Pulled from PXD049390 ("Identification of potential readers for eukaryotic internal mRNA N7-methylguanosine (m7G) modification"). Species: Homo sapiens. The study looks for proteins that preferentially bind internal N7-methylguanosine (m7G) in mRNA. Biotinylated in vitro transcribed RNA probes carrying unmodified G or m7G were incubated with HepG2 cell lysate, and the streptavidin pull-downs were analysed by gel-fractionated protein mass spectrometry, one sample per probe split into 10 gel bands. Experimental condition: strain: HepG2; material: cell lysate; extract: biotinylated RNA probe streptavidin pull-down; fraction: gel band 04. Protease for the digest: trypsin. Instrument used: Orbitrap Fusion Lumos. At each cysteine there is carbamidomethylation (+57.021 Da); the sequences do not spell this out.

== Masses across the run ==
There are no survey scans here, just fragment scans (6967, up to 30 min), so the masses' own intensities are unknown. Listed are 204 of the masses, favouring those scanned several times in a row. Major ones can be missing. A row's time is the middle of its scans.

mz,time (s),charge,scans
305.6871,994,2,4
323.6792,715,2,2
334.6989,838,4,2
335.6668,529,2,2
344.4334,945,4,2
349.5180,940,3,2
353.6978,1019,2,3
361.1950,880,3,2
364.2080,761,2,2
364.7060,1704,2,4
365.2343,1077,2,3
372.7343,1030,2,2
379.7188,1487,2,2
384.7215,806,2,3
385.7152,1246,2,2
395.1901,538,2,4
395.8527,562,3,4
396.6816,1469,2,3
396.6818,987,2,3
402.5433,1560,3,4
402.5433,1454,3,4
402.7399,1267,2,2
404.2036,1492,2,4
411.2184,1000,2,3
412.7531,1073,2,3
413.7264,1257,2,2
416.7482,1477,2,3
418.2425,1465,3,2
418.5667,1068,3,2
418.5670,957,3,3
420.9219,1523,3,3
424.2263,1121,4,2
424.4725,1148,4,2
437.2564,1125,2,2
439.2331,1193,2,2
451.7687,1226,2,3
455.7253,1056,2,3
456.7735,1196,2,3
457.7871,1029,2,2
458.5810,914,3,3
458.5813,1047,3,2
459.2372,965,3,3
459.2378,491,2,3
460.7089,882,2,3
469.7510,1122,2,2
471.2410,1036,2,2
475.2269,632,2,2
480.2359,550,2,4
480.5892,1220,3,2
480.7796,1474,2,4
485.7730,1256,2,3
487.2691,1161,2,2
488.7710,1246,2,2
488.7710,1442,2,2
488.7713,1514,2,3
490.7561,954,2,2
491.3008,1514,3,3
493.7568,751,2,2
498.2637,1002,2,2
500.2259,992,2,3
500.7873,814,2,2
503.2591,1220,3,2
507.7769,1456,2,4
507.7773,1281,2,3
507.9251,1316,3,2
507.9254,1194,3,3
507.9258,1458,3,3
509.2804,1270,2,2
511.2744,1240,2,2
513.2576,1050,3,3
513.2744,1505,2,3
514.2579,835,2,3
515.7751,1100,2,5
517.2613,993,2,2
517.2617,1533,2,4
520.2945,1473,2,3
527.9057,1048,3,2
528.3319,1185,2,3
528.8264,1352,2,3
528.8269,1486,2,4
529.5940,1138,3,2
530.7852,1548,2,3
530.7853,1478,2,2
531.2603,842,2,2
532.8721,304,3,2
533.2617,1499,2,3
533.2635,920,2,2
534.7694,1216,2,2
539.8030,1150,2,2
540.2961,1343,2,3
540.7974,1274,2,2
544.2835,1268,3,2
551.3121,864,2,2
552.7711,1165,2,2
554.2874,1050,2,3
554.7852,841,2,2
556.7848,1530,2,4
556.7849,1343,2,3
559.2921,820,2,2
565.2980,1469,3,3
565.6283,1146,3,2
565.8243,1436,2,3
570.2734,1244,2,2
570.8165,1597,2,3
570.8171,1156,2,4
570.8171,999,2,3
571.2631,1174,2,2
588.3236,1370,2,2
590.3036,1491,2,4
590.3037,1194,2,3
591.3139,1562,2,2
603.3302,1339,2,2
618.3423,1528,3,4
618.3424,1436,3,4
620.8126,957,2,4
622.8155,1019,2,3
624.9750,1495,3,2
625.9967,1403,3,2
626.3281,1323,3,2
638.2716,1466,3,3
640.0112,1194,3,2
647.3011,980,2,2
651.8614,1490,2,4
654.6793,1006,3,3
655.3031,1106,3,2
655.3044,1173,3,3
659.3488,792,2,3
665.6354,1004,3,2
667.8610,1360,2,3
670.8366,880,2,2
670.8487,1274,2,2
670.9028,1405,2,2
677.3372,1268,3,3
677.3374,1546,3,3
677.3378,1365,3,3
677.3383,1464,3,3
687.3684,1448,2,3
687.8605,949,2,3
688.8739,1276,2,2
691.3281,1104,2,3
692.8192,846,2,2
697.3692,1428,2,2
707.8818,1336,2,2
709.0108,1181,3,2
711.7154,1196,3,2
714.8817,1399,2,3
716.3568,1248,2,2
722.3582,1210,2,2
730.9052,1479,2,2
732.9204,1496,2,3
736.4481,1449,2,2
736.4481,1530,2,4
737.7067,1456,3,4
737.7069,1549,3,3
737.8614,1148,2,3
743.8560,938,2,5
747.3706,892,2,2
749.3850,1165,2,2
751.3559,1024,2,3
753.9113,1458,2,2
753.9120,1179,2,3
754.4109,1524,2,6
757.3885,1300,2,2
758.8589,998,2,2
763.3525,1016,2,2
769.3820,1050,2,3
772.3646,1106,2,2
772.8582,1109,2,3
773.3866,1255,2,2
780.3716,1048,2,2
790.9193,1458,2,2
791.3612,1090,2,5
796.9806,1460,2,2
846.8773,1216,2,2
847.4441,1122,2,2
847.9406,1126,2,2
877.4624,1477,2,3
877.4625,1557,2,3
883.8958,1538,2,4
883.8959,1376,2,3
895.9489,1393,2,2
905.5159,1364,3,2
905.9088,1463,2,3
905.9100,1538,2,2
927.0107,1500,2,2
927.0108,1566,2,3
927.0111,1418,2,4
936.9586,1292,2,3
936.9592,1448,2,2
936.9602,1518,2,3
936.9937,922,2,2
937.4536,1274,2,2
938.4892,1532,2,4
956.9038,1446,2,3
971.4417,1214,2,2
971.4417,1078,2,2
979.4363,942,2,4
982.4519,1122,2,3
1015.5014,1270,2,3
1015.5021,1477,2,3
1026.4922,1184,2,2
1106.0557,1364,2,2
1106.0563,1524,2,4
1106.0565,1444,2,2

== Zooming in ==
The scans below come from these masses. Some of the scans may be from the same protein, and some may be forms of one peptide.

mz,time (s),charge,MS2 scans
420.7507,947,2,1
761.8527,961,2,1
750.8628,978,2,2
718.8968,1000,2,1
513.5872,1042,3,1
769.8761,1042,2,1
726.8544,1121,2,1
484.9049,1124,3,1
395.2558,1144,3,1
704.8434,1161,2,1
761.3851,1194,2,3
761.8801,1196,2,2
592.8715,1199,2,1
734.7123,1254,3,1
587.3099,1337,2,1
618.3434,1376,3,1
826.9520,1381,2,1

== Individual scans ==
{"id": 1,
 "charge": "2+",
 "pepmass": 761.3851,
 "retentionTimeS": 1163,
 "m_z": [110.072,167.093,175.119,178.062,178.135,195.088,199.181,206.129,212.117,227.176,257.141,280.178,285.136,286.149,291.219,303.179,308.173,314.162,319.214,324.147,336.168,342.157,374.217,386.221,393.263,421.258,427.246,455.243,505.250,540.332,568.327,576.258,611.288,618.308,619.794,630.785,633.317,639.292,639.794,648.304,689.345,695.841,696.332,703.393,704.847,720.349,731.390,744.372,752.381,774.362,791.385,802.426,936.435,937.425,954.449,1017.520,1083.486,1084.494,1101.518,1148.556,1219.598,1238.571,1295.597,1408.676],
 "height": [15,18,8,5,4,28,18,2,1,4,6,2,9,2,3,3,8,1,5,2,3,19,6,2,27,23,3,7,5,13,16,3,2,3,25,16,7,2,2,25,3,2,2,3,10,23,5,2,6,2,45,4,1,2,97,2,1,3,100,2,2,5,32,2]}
Top candidate: IIGHFYASQMAQR, probability 99%
Source protein: Insulin-like growth factor 2 mRNA-binding protein 1 (IGF2BP1, Q9NZI8)
Fragment ions: 175.12 is y1 | 303.18 is y2 | 374.22 is y3 | 633.32 is y5 | 720.35 is y6 | 791.39 is y7 | 954.45 is y8 | 1101.52 is y9 | 1238.57 is y10 | 619.79 is y10++ | 1295.60 is y11 | 648.30 is y11++ | 1408.68 is y12 | 704.85 is y12++ | 227.18 is b2 | 421.26 is b4 | 568.33 is b5 | 731.39 is b6 | 802.43 is b7 | 1017.52 is b9 | 1148.56 is b10 | 1219.60 is b11 | 286.15 is y2-NH3 | 774.36 is y7-NH3 | 936.44 is y8-H2O | 937.43 is y8-NH3 | 1084.49 is y9-NH3 | 639.29 is y11-H2O++ | 639.79 is y11-NH3++ | 695.84 is y12-H2O++ | 696.33 is y12-NH3++ | 199.18 is a2 | 393.26 is a4 | 540.33 is a5 | 703.39 is a6 | 752.38 is parent-H2O++ | 167.09 is int. GH-CO | 195.09 is int. GH | 257.14 is int. HF-CO | 285.14 is int. HF | 308.17 is int. IGH | 342.16 is int. GHF | 455.24 is int. IGHF | 110.07 is immonium H

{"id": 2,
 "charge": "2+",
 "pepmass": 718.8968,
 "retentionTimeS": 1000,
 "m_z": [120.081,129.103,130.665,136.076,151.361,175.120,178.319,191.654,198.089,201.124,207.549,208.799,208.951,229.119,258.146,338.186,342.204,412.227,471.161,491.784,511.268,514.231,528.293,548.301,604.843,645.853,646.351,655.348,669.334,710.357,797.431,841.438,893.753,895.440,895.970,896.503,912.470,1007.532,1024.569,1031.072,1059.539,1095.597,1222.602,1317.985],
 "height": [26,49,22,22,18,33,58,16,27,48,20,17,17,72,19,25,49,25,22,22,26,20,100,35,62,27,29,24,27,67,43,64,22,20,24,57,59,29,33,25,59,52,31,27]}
Top candidate: DILAQVKQ(+0.98)QHQK, probability 55% or DILAQVKQQ(+0.98)HQK, probability 40%
Source protein: Insulin-like growth factor 2 mRNA-binding protein 1 (IGF2BP1, Q9NZI8)
Fragment ions under the best match: 669.33 is y5 | 797.43 is y6 | 896.50 is y7 | 1095.60 is y9 | 548.30 is y9++ | 604.84 is y10++ | 229.12 is b2 | 342.20 is b3 | 645.85 is b11++ | 129.10 is y1-H2O | 258.15 is y2-NH3 | 1007.53 is y8-NH3 | 201.12 is a2 | 646.35 is b11++ isotope

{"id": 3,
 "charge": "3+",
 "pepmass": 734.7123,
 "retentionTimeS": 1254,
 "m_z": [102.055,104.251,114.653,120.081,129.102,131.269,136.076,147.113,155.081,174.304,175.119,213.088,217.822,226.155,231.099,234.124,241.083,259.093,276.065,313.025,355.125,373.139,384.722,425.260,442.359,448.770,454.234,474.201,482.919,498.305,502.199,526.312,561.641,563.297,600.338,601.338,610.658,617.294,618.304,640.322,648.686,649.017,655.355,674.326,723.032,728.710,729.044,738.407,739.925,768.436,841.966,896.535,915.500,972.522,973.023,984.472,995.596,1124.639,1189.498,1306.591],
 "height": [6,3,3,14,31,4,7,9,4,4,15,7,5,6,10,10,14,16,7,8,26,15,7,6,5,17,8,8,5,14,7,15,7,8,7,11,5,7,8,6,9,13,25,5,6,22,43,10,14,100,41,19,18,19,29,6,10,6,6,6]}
Top candidate: EENFFGPKEEVKLETHIR, probability 99%
Source protein: Insulin-like growth factor 2 mRNA-binding protein 1 (IGF2BP1, Q9NZI8)
Fragment ions: 175.12 is y1 | 425.26 is y3 | 526.31 is y4 | 655.36 is y5 | 768.44 is y6 | 384.72 is y6++ | 896.54 is y7 | 448.77 is y7++ | 995.60 is y8 | 498.31 is y8++ | 1124.64 is y9 | 739.93 is y12++ | 841.97 is y14++ | 915.50 is y15++ | 972.52 is y16++ | 648.69 is y16+++ | 259.09 is b2 | 373.14 is b3 | 1306.59 is b11 | 241.08 is b2-H2O | 355.13 is b3-H2O | 502.20 is b4-H2O | 1189.50 is b10-H2O | 102.06 is a1 | 231.10 is a2 | 728.71 is parent-H2O+++ | 729.04 is parent-NH3+++ | 155.08 is int. GP | 226.16 is int. PK | 120.08 is immonium F | 649.02 is y16+++ isotope | 973.02 is y16++ isotope

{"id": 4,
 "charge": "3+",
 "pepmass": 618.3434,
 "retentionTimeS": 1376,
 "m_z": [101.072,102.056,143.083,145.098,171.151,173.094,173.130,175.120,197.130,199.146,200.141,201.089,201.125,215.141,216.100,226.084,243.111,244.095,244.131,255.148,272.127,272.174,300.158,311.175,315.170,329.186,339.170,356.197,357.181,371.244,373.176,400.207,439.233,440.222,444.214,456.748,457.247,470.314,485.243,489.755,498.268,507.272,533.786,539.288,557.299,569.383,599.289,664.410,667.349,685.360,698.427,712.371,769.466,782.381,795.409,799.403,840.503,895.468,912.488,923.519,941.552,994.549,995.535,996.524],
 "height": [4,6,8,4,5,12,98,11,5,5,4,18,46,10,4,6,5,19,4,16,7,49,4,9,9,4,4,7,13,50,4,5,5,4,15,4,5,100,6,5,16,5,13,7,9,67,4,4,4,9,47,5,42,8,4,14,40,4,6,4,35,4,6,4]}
Top candidate: TVNELQNLTAAEVVVPR, probability 99%
Source protein: Insulin-like growth factor 2 mRNA-binding protein 1 (IGF2BP1, Q9NZI8)
Fragment ions: 175.12 is y1 | 272.17 is y2 | 371.24 is y3 | 470.31 is y4 | 569.38 is y5 | 698.43 is y6 | 769.47 is y7 | 840.50 is y8 | 941.55 is y9 | 201.13 is b2 | 315.17 is b3 | 444.21 is b4 | 557.30 is b5 | 685.36 is b6 | 799.40 is b7 | 912.49 is b8 | 255.15 is y2-NH3 | 539.29 is b5-H2O | 667.35 is b6-H2O | 782.38 is b7-NH3 | 895.47 is b8-NH3 | 995.54 is b9-H2O | 173.13 is a2 | 143.08 is int. AA | 145.10 is int. TA-CO | 171.15 is int. VV-CO | 173.09 is int. TA | 197.13 is int. VP | 199.15 is int. VV | 201.09 is int. AE | 215.14 is int. LT | 216.10 is int. NE-CO | 226.08 is int. NE-H2O | 243.11 is int. QN | 244.10 is int. NE | 244.13 is int. TAA | 272.13 is int. AAE | 300.16 is int. AEV | 311.18 is int. NLT-H2O | 329.19 is int. NLT | 339.17 is int. NEL-H2O | 356.20 is int. LQN | 357.18 is int. NEL | 373.18 is int. TAAE | 457.25 is int. QNLT | 485.24 is int. NELQ | 101.07 is immonium Q | 102.06 is immonium E

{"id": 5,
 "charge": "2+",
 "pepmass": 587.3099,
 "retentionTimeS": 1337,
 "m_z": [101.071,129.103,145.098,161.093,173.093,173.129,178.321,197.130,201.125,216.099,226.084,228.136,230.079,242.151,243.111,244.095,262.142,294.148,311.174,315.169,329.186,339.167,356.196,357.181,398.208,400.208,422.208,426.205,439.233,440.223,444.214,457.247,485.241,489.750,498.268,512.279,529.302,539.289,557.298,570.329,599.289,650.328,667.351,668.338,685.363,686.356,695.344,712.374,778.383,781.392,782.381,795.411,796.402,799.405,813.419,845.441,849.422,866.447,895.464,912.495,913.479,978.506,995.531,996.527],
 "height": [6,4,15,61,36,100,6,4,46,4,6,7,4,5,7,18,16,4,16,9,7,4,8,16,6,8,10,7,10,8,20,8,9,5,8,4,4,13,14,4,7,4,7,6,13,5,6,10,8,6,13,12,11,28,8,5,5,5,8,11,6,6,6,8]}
Against scan 4, the neutral mass is about 679.40 Da lighter. The peaks in common include scan 4's b2, b3, b4, b5, b6, b7 and b8. Shifted by that mass: scan 4's y9 to 262.14 (y3 here).
Top candidate: TVNELQNLTAA, probability 99%
Source protein: Insulin-like growth factor 2 mRNA-binding protein 1 (IGF2BP1, Q9NZI8)
Fragment ions: 161.09 is y2 | 262.14 is y3 | 201.13 is b2 | 315.17 is b3 | 444.21 is b4 | 557.30 is b5 | 685.36 is b6 | 799.41 is b7 | 912.50 is b8 | 426.21 is b4-H2O | 539.29 is b5-H2O | 667.35 is b6-H2O | 668.34 is b6-NH3 | 781.39 is b7-H2O | 782.38 is b7-NH3 | 895.46 is b8-NH3 | 995.53 is b9-H2O | 173.13 is a2 | 529.30 is a5 | 145.10 is int. TA-CO | 173.09 is int. TA | 216.10 is int. NE-CO | 226.08 is int. NE-H2O | 228.14 is int. NL | 242.15 is int. LQ | 243.11 is int. QN | 244.10 is int. NE | 311.17 is int. NLT-H2O | 329.19 is int. NLT | 339.17 is int. NEL-H2O | 356.20 is int. LQN | 357.18 is int. NEL | 457.25 is int. QNLT | 485.24 is int. NELQ | 101.07 is immonium Q

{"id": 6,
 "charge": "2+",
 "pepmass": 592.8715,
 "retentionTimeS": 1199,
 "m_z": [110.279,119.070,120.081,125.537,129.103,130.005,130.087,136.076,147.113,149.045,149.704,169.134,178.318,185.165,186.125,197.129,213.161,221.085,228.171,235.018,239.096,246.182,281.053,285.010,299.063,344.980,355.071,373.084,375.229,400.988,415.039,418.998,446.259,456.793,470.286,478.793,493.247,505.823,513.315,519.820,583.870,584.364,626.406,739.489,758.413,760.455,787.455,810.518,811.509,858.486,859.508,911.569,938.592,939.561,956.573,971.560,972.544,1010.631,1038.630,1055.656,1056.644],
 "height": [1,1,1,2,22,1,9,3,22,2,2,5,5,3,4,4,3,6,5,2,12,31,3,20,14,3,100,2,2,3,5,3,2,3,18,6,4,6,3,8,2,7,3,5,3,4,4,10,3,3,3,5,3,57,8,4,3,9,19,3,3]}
Top candidate: KIRDILAQ(+0.98)VK, probability 99%
Source protein: Insulin-like growth factor 2 mRNA-binding protein 1 (IGF2BP1, Q9NZI8)
Fragment ions: 147.11 is y1 | 246.18 is y2 | 375.23 is y3 | 446.26 is y4 | 787.46 is y7 | 1056.64 is y9 | 513.32 is b4 | 626.41 is b5 | 739.49 is b6 | 810.52 is b7 | 939.56 is b8 | 470.29 is b8++ | 1038.63 is b9 | 519.82 is b9++ | 129.10 is y1-H2O | 130.09 is y1-NH3 | 228.17 is y2-H2O | 911.57 is a8 | 583.87 is parent-H2O++ | 584.36 is parent-NH3++

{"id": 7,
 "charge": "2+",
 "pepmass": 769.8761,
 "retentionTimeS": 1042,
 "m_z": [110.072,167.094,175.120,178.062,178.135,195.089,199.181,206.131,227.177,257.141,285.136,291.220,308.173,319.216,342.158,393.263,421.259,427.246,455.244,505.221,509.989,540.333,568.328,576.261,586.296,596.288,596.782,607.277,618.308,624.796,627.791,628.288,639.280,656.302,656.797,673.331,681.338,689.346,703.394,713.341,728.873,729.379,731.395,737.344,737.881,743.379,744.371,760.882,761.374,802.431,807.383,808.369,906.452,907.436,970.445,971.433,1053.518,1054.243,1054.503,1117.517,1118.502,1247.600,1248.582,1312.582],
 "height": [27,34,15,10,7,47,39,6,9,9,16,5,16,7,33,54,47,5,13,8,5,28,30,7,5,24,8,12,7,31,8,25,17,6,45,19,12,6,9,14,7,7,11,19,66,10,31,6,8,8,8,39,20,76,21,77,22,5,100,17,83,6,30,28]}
Relative to scan 1, this peptide measures about 16.98 Da heavier. Recurring here: scan 1's b2, b4, b5, b6, b7 and y1. Shifted by that mass, divided by the ion's charge: scan 1's y7 to 808.37, y8 to 971.43, y9 to 1118.50, y10++ to 628.29, y11 to 1312.58.
Top candidate: IIGHFYASQM(+15.99)AQ(+0.98)R, probability 65% or IIGHFYASQ(+0.98)M(+15.99)AQR, probability 30%
Source protein: Insulin-like growth factor 2 mRNA-binding protein 1 (IGF2BP1, Q9NZI8)
Fragment ions under the best match: 175.12 is y1 | 808.37 is y7 | 971.43 is y8 | 1118.50 is y9 | 628.29 is y10++ | 1312.58 is y11 | 656.80 is y11++ | 713.34 is y12++ | 227.18 is b2 | 421.26 is b4 | 568.33 is b5 | 731.40 is b6 | 802.43 is b7 | 618.31 is b11++ | 586.30 is y5-CH4SO | 673.33 is y6-CH4SO | 744.37 is y7-CH4SO | 907.44 is y8-CH4SO | 1054.50 is y9-CH4SO | 596.29 is y10-CH4SO++ | 1248.58 is y11-CH4SO | 624.80 is y11-CH4SO++ | 681.34 is y12-CH4SO++ | 199.18 is a2 | 393.26 is a4 | 540.33 is a5 | 703.39 is a6 | 737.88 is parent-CH4SO++ | 760.88 is parent-H2O++ | 761.37 is parent-NH3++ | 308.17 is int. IGH | 342.16 is int. GHF | 455.24 is int. IGHF | 505.22 is int. GHFY | 110.07 is immonium H

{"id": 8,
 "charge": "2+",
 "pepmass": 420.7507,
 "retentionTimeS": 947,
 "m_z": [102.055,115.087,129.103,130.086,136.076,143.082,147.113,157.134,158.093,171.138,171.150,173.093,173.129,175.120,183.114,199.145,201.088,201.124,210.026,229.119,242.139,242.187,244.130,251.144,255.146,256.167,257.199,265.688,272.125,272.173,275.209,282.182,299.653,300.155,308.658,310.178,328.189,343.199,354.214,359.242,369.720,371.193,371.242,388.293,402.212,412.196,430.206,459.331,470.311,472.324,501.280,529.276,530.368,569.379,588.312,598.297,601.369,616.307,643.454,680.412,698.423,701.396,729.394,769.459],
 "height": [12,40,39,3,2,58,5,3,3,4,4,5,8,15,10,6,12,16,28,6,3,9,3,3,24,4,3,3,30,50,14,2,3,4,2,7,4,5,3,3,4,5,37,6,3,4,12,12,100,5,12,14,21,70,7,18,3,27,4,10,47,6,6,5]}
Against scan 4, the neutral mass is about 1012.52 Da lighter. Recurring here: that scan's y1, y2, y3, y4, y5, y6 and y7.
Top candidate: AAEVVVPR, probability 99%
Source protein: Insulin-like growth factor 2 mRNA-binding protein 1 (IGF2BP1, Q9NZI8)
Fragment ions: 175.12 is y1 | 272.17 is y2 | 371.24 is y3 | 470.31 is y4 | 569.38 is y5 | 698.42 is y6 | 769.46 is y7 | 143.08 is b2 | 272.13 is b3 | 371.19 is b4 | 158.09 is y1-NH3 | 255.15 is y2-NH3 | 354.21 is y3-NH3 | 680.41 is y6-H2O | 115.09 is a2 | 244.13 is a3 | 343.20 is a4 | 171.15 is int. VV-CO | 173.09 is int. AE-CO | 199.15 is int. VV | 201.09 is int. AE | 201.12 is int. EV-CO | 229.12 is int. EV | 300.16 is int. AEV | 310.18 is int. EVV-H2O | 328.19 is int. EVV | 102.06 is immonium E

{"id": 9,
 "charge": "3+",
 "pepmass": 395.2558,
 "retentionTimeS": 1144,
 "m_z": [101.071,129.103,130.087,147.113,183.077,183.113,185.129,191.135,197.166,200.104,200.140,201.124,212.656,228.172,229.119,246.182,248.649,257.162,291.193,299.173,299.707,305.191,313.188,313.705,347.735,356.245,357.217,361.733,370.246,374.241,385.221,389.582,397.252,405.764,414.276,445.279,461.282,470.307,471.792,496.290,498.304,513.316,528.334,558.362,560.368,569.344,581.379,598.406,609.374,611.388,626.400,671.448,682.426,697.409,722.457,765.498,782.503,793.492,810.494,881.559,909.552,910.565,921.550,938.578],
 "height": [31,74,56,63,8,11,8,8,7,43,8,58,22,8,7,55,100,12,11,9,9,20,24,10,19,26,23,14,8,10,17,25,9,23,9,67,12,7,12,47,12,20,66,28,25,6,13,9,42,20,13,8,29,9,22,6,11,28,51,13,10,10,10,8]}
Compared with scan 6, this peptide measures about 0.98 Da lighter. Recurring here: scan 6's b4, b5, y1 and y2. Moved by the same mass: that scan's b8 to 938.58, y3 to 374.24, y4 to 445.28.
Top candidate: KIRDILAQVK, probability 99%
Source protein: Insulin-like growth factor 2 mRNA-binding protein 1 (IGF2BP1, Q9NZI8)
Fragment ions: 147.11 is y1 | 246.18 is y2 | 374.24 is y3 | 445.28 is y4 | 558.36 is y5 | 671.45 is y6 | 471.79 is y8++ | 528.33 is y9++ | 513.32 is b4 | 257.16 is b4++ | 626.40 is b5 | 313.71 is b5++ | 370.25 is b6++ | 405.76 is b7++ | 938.58 is b8 | 129.10 is y1-H2O | 130.09 is y1-NH3 | 228.17 is y2-H2O | 357.22 is y3-NH3 | 191.14 is b3-NH3++ | 496.29 is b4-NH3 | 248.65 is b4-NH3++ | 609.37 is b5-NH3 | 305.19 is b5-NH3++ | 722.46 is b6-NH3 | 361.73 is b6-NH3++ | 793.49 is b7-NH3 | 397.25 is b7-NH3++ | 921.55 is b8-NH3 | 461.28 is b8-NH3++ | 598.41 is a5 | 389.58 is parent-NH3+++ | 185.13 is int. LA | 200.10 is int. AQ | 201.12 is int. DI-CO | 229.12 is int. DI | 299.17 is int. AQV | 313.19 is int. LAQ | 385.22 is int. IRD | 498.30 is int. IRDI | 101.07 is immonium Q

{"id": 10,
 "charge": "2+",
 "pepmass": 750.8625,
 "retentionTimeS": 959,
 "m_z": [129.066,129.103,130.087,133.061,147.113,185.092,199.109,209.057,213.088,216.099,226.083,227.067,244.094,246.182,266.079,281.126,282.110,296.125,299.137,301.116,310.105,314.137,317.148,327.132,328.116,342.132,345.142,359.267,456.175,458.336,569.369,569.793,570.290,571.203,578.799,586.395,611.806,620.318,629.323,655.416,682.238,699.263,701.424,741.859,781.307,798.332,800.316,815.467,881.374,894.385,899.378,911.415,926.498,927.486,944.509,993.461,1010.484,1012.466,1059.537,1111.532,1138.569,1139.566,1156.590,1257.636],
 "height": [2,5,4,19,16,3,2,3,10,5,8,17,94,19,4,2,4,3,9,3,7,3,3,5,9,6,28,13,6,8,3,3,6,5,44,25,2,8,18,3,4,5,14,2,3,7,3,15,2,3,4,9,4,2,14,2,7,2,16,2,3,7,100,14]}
Top candidate: DQTPDENDQVIVK, probability 99%
Source protein: Insulin-like growth factor 2 mRNA-binding protein 1 (IGF2BP1, Q9NZI8)
Fragment ions: 147.11 is y1 | 246.18 is y2 | 359.27 is y3 | 458.34 is y4 | 586.40 is y5 | 701.42 is y6 | 815.47 is y7 | 944.51 is y8 | 1059.54 is y9 | 1156.59 is y10 | 578.80 is y10++ | 1257.64 is y11 | 629.32 is y11++ | 244.09 is b2 | 345.14 is b3 | 800.32 is b7 | 129.10 is y1-H2O | 130.09 is y1-NH3 | 569.37 is y5-NH3 | 926.50 is y8-H2O | 927.49 is y8-NH3 | 1139.57 is y10-NH3 | 569.79 is y10-H2O++ | 570.29 is y10-NH3++ | 620.32 is y11-H2O++ | 226.08 is b2-H2O | 227.07 is b2-NH3 | 327.13 is b3-H2O | 328.12 is b3-NH3 | 216.10 is a2 | 317.15 is a3 | 741.86 is parent-H2O++ | 185.09 is int. PD-CO | 199.11 is int. TP | 213.09 is int. PD | 296.13 is int. TPD-H2O | 314.14 is int. TPD | 342.13 is int. PDE | 456.18 is int. PDEN | 571.20 is int. PDEND | 699.26 is int. PDENDQ

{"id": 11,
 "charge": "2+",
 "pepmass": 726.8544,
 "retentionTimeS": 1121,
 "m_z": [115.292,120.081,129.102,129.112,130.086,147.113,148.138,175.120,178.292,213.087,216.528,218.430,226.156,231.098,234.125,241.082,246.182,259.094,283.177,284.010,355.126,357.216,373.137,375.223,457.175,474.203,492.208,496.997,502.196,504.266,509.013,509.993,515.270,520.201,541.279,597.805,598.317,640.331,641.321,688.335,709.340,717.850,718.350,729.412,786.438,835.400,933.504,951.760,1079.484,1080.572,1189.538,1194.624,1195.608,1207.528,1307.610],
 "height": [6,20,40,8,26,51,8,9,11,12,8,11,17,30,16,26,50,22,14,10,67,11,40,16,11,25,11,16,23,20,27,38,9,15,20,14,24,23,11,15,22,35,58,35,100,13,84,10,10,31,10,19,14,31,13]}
Compared with scan 3, the neutral mass is about 749.42 Da lighter. Shared peaks include that scan's b2 and b3. Shifted by that mass, divided by the ion's charge: that scan's y7 to 147.11 (y1 here), y8 to 246.18 (y2 here), y9 to 375.22 (y3 here), y16++ to 597.81 (y10++ here).
Top candidate: EENFFGPKEEVK, probability 99%
Source protein: Insulin-like growth factor 2 mRNA-binding protein 1 (IGF2BP1, Q9NZI8)
Fragment ions: 147.11 is y1 | 246.18 is y2 | 375.22 is y3 | 504.27 is y4 | 729.41 is y6 | 786.44 is y7 | 933.50 is y8 | 1080.57 is y9 | 1194.62 is y10 | 597.81 is y10++ | 259.09 is b2 | 373.14 is b3 | 520.20 is b4 | 1207.53 is b10 | 129.10 is y1-H2O | 130.09 is y1-NH3 | 357.22 is y3-H2O | 241.08 is b2-H2O | 355.13 is b3-H2O | 502.20 is b4-H2O | 1189.54 is b10-H2O | 231.10 is a2 | 492.21 is a4 | 717.85 is parent-H2O++ | 718.35 is parent-NH3++ | 226.16 is int. PK | 283.18 is int. GPK | 120.08 is immonium F

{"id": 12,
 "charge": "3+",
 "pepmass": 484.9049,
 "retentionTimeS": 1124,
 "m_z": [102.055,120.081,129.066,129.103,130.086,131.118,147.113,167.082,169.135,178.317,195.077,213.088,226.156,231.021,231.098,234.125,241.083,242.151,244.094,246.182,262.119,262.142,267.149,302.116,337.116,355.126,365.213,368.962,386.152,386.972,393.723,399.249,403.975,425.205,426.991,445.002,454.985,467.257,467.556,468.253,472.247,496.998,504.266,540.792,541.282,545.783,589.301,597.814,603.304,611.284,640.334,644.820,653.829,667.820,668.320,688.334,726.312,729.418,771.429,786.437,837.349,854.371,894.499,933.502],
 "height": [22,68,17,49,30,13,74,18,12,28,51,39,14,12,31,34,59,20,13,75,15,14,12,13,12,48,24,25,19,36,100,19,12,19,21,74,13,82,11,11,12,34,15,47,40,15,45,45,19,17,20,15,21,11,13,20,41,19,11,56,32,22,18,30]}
The same neutral mass as scan 11, at another charge and at about the same time. The peaks in common include that scan's y1, y2, y4, y6, y7, y8 and y10++.
Top candidate: EENFFGPKEEVK, probability 99%
Source protein: Insulin-like growth factor 2 mRNA-binding protein 1 (IGF2BP1, Q9NZI8)
Fragment ions: 147.11 is y1 | 246.18 is y2 | 504.27 is y4 | 729.42 is y6 | 365.21 is y6++ | 786.44 is y7 | 393.72 is y7++ | 933.50 is y8 | 467.26 is y8++ | 540.79 is y9++ | 597.81 is y10++ | 129.10 is y1-H2O | 130.09 is y1-NH3 | 589.30 is y10-NH3++ | 241.08 is b2-H2O | 355.13 is b3-H2O | 102.06 is a1 | 231.10 is a2 | 226.16 is int. PK | 234.13 is int. NF-CO | 244.09 is int. EN | 262.12 is int. NF | 120.08 is immonium F
Likely interfering peptide: IQDWYDK [z=2] - 242.15 is b2 | 262.14 is y2 | 425.21 is y3 | 611.28 is y4 | 726.31 is y5 | 854.37 is y6

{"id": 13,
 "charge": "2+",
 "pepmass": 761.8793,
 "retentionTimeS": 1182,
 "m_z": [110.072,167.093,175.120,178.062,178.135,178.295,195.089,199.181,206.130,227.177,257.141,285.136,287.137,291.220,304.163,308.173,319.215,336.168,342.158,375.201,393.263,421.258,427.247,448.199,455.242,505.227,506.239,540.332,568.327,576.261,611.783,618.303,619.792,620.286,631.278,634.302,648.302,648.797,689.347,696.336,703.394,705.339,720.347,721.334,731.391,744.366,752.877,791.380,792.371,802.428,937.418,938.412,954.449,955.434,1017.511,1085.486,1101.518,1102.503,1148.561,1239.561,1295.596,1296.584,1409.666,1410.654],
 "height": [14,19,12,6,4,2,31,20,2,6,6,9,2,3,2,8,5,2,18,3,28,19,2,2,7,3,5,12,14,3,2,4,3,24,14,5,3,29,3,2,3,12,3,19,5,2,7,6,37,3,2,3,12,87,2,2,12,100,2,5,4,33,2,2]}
Relative to scan 1, the neutral mass is about 0.99 Da heavier. Recurring here: that scan's b2, b4, b5, b6, b7, b9, b10 and y1. Shifted by that mass: that scan's y2 to 304.16, y3 to 375.20, y5 to 634.30, y6 to 721.33, y7 to 792.37.
Top candidate: IIGHFYASQMAQ(+0.98)R, probability 99%
Source protein: Insulin-like growth factor 2 mRNA-binding protein 1 (IGF2BP1, Q9NZI8)
Fragment ions: 175.12 is y1 | 304.16 is y2 | 375.20 is y3 | 506.24 is y4 | 634.30 is y5 | 721.33 is y6 | 792.37 is y7 | 955.43 is y8 | 1102.50 is y9 | 1239.56 is y10 | 620.29 is y10++ | 1296.58 is y11 | 648.80 is y11++ | 1409.67 is y12 | 705.34 is y12++ | 227.18 is b2 | 421.26 is b4 | 568.33 is b5 | 731.39 is b6 | 802.43 is b7 | 1017.51 is b9 | 1148.56 is b10 | 287.14 is y2-NH3 | 937.42 is y8-H2O | 938.41 is y8-NH3 | 1085.49 is y9-NH3 | 696.34 is y12-H2O++ | 199.18 is a2 | 393.26 is a4 | 540.33 is a5 | 703.39 is a6 | 752.88 is parent-H2O++ | 167.09 is int. GH-CO | 195.09 is int. GH | 257.14 is int. HF-CO | 285.14 is int. HF | 308.17 is int. IGH | 342.16 is int. GHF | 448.20 is int. HFY | 455.24 is int. IGHF | 110.07 is immonium H

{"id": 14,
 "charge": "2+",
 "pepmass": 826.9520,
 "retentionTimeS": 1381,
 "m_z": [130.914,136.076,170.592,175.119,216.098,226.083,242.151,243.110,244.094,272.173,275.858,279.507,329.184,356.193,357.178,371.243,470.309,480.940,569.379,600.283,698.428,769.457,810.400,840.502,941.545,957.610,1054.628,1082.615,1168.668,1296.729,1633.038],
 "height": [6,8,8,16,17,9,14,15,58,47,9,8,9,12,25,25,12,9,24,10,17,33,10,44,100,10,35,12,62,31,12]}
Against scan 4, the neutral mass is about 200.12 Da lighter. Recurring here: that scan's y2, y3, y4, y5, y6, y7, y8 and y9. Moved by the same mass: scan 4's b4 to 244.09 (b2 here), b5 to 357.18 (b3 here).
Top candidate: NELQNLTAAEVVVPR, probability 99%
Source protein: Insulin-like growth factor 2 mRNA-binding protein 1 (IGF2BP1, Q9NZI8)
Fragment ions: 175.12 is y1 | 272.17 is y2 | 371.24 is y3 | 470.31 is y4 | 569.38 is y5 | 698.43 is y6 | 769.46 is y7 | 840.50 is y8 | 941.55 is y9 | 1054.63 is y10 | 1168.67 is y11 | 1296.73 is y12 | 244.09 is b2 | 357.18 is b3 | 226.08 is b2-H2O | 216.10 is a2 | 329.18 is a3 | 242.15 is int. LQ | 243.11 is int. QN | 356.19 is int. LQN

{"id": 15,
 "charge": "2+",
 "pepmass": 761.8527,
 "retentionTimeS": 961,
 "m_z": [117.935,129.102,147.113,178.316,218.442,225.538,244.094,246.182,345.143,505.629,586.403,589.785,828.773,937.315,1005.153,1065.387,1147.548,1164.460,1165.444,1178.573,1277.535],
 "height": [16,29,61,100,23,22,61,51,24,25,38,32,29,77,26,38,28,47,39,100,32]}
Compared with scan 10, the neutral mass is about 21.98 Da heavier. Shared peaks include scan 10's b2, b3, y1, y2 and y5. Shifted by that mass, divided by the ion's charge: scan 10's y10 to 1178.57, y10++ to 589.79.
Top candidate: DQTPDENDQVIVK plus a sodium ion in place of a proton (+21.982 Da), site not determined, probability 90%
Source protein: Insulin-like growth factor 2 mRNA-binding protein 1 (IGF2BP1, Q9NZI8)
Fragment ions: 147.11 is y1 | 246.18 is y2 | 586.40 is y5 | 1178.57 is y10 | 589.79 is y10++ | 244.09 is b2 | 345.14 is b3 | 937.32 is b8 | 1065.39 is b9 | 1164.46 is b10 | 1277.54 is b11 | 129.10 is y1-H2O

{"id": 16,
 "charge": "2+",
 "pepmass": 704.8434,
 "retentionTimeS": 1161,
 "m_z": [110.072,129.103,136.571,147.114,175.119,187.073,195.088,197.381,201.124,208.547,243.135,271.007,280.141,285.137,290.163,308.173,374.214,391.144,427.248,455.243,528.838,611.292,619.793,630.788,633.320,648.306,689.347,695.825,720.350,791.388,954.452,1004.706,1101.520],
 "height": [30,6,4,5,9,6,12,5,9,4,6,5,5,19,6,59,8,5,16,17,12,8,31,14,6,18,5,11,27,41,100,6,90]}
Relative to scan 1, this peptide measures about 113.08 Da lighter. Recurring here: that scan's y3, y5, y6, y7, y8, y9, y10++ and y11++. Moved by the same mass: scan 1's b4 to 308.17 (b3 here), b5 to 455.24 (b4 here), b7 to 689.35 (b6 here).
Top candidate: IGHFYASQMAQR, probability 99%
Source protein: Insulin-like growth factor 2 mRNA-binding protein 1 (IGF2BP1, Q9NZI8)
Fragment ions: 175.12 is y1 | 374.21 is y3 | 633.32 is y5 | 720.35 is y6 | 791.39 is y7 | 954.45 is y8 | 1101.52 is y9 | 619.79 is y10++ | 648.31 is y11++ | 308.17 is b3 | 455.24 is b4 | 689.35 is b6 | 290.16 is b3-H2O | 427.25 is a4 | 195.09 is int. GH | 285.14 is int. HF | 110.07 is immonium H

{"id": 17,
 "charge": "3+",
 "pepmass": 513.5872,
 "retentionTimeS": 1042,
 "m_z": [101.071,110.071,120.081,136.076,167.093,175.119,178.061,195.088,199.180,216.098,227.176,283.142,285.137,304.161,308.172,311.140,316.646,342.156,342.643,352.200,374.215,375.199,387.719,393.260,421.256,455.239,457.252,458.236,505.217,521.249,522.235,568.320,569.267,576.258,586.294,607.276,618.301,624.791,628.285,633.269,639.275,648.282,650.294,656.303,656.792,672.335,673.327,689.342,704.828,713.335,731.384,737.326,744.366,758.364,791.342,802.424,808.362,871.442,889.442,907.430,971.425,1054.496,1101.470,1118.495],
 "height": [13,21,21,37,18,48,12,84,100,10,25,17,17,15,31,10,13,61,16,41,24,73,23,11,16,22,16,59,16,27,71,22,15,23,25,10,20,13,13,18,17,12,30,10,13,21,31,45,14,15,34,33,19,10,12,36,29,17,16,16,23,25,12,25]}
Against scan 13, the neutral mass is about 16.00 Da heavier. Recurring here: scan 13's b2, b4, b5, b6, b7, y1, y2 and y3. Shifted by that mass: scan 13's y4 to 522.24, y5 to 650.29, y6 to 737.33, y7 to 808.36, y8 to 971.43.
Top candidate: IIGHFYASQM(+15.99)AQ(+0.98)R, probability 98%
Source protein: Insulin-like growth factor 2 mRNA-binding protein 1 (IGF2BP1, Q9NZI8)
Fragment ions: 175.12 is y1 | 304.16 is y2 | 375.20 is y3 | 522.24 is y4 | 650.29 is y5 | 737.33 is y6 | 808.36 is y7 | 971.43 is y8 | 1118.50 is y9 | 628.29 is y10++ | 656.79 is y11++ | 713.34 is y12++ | 227.18 is b2 | 421.26 is b4 | 568.32 is b5 | 731.38 is b6 | 802.42 is b7 | 618.30 is b11++ | 458.24 is y4-CH4SO | 586.29 is y5-CH4SO | 633.27 is y5-NH3 | 673.33 is y6-CH4SO | 744.37 is y7-CH4SO | 791.34 is y7-NH3 | 907.43 is y8-CH4SO | 1054.50 is y9-CH4SO | 1101.47 is y9-NH3 | 624.79 is y11-CH4SO++ | 648.28 is y11-NH3++ | 871.44 is b8-H2O | 199.18 is a2 | 393.26 is a4 | 167.09 is int. GH-CO | 195.09 is int. GH | 216.10 is int. SQ | 283.14 is int. FY-CO | 285.14 is int. HF | 308.17 is int. IGH | 311.14 is int. FY | 342.16 is int. GHF | 455.24 is int. IGHF | 505.22 is int. GHFY | 101.07 is immonium Q | 110.07 is immonium H | 120.08 is immonium F | 136.08 is immonium Y

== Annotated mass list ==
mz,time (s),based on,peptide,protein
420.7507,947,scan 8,AAEVVVPR,IGF2BP1
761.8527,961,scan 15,DQTPDENDQVIVK with a sodium ion in place of a proton (+21.982 Da); the site is not settled,IGF2BP1
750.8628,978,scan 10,DQTPDENDQVIVK,IGF2BP1
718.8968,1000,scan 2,DILAQVKQ(+0.98)QHQK (site uncertain),IGF2BP1
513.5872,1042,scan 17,IIGHFYASQM(+15.99)AQ(+0.98)R,IGF2BP1
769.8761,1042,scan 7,IIGHFYASQM(+15.99)AQ(+0.98)R (site uncertain),IGF2BP1
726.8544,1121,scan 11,EENFFGPKEEVK,IGF2BP1
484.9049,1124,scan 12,EENFFGPKEEVK,IGF2BP1
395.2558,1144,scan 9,KIRDILAQVK,IGF2BP1
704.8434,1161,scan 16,IGHFYASQMAQR,IGF2BP1
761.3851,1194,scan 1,IIGHFYASQMAQR,IGF2BP1
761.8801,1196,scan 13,IIGHFYASQMAQ(+0.98)R,IGF2BP1
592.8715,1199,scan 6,KIRDILAQ(+0.98)VK,IGF2BP1
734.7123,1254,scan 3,EENFFGPKEEVKLETHIR,IGF2BP1
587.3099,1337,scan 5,TVNELQNLTAA,IGF2BP1
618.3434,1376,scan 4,TVNELQNLTAAEVVVPR,IGF2BP1
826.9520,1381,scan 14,NELQNLTAAEVVVPR,IGF2BP1

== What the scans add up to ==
- Scans 1, 2, 3, 4, 5, 6, 7, 8, 9, 10, 11, 12, 13, 14, 15, 16 and 17: 11 peptides of Insulin-like growth factor 2 mRNA-binding protein 1 (IGF2BP1, Q9NZI8). These scans cover residues 476-493 and 509-566 of its 577 residues.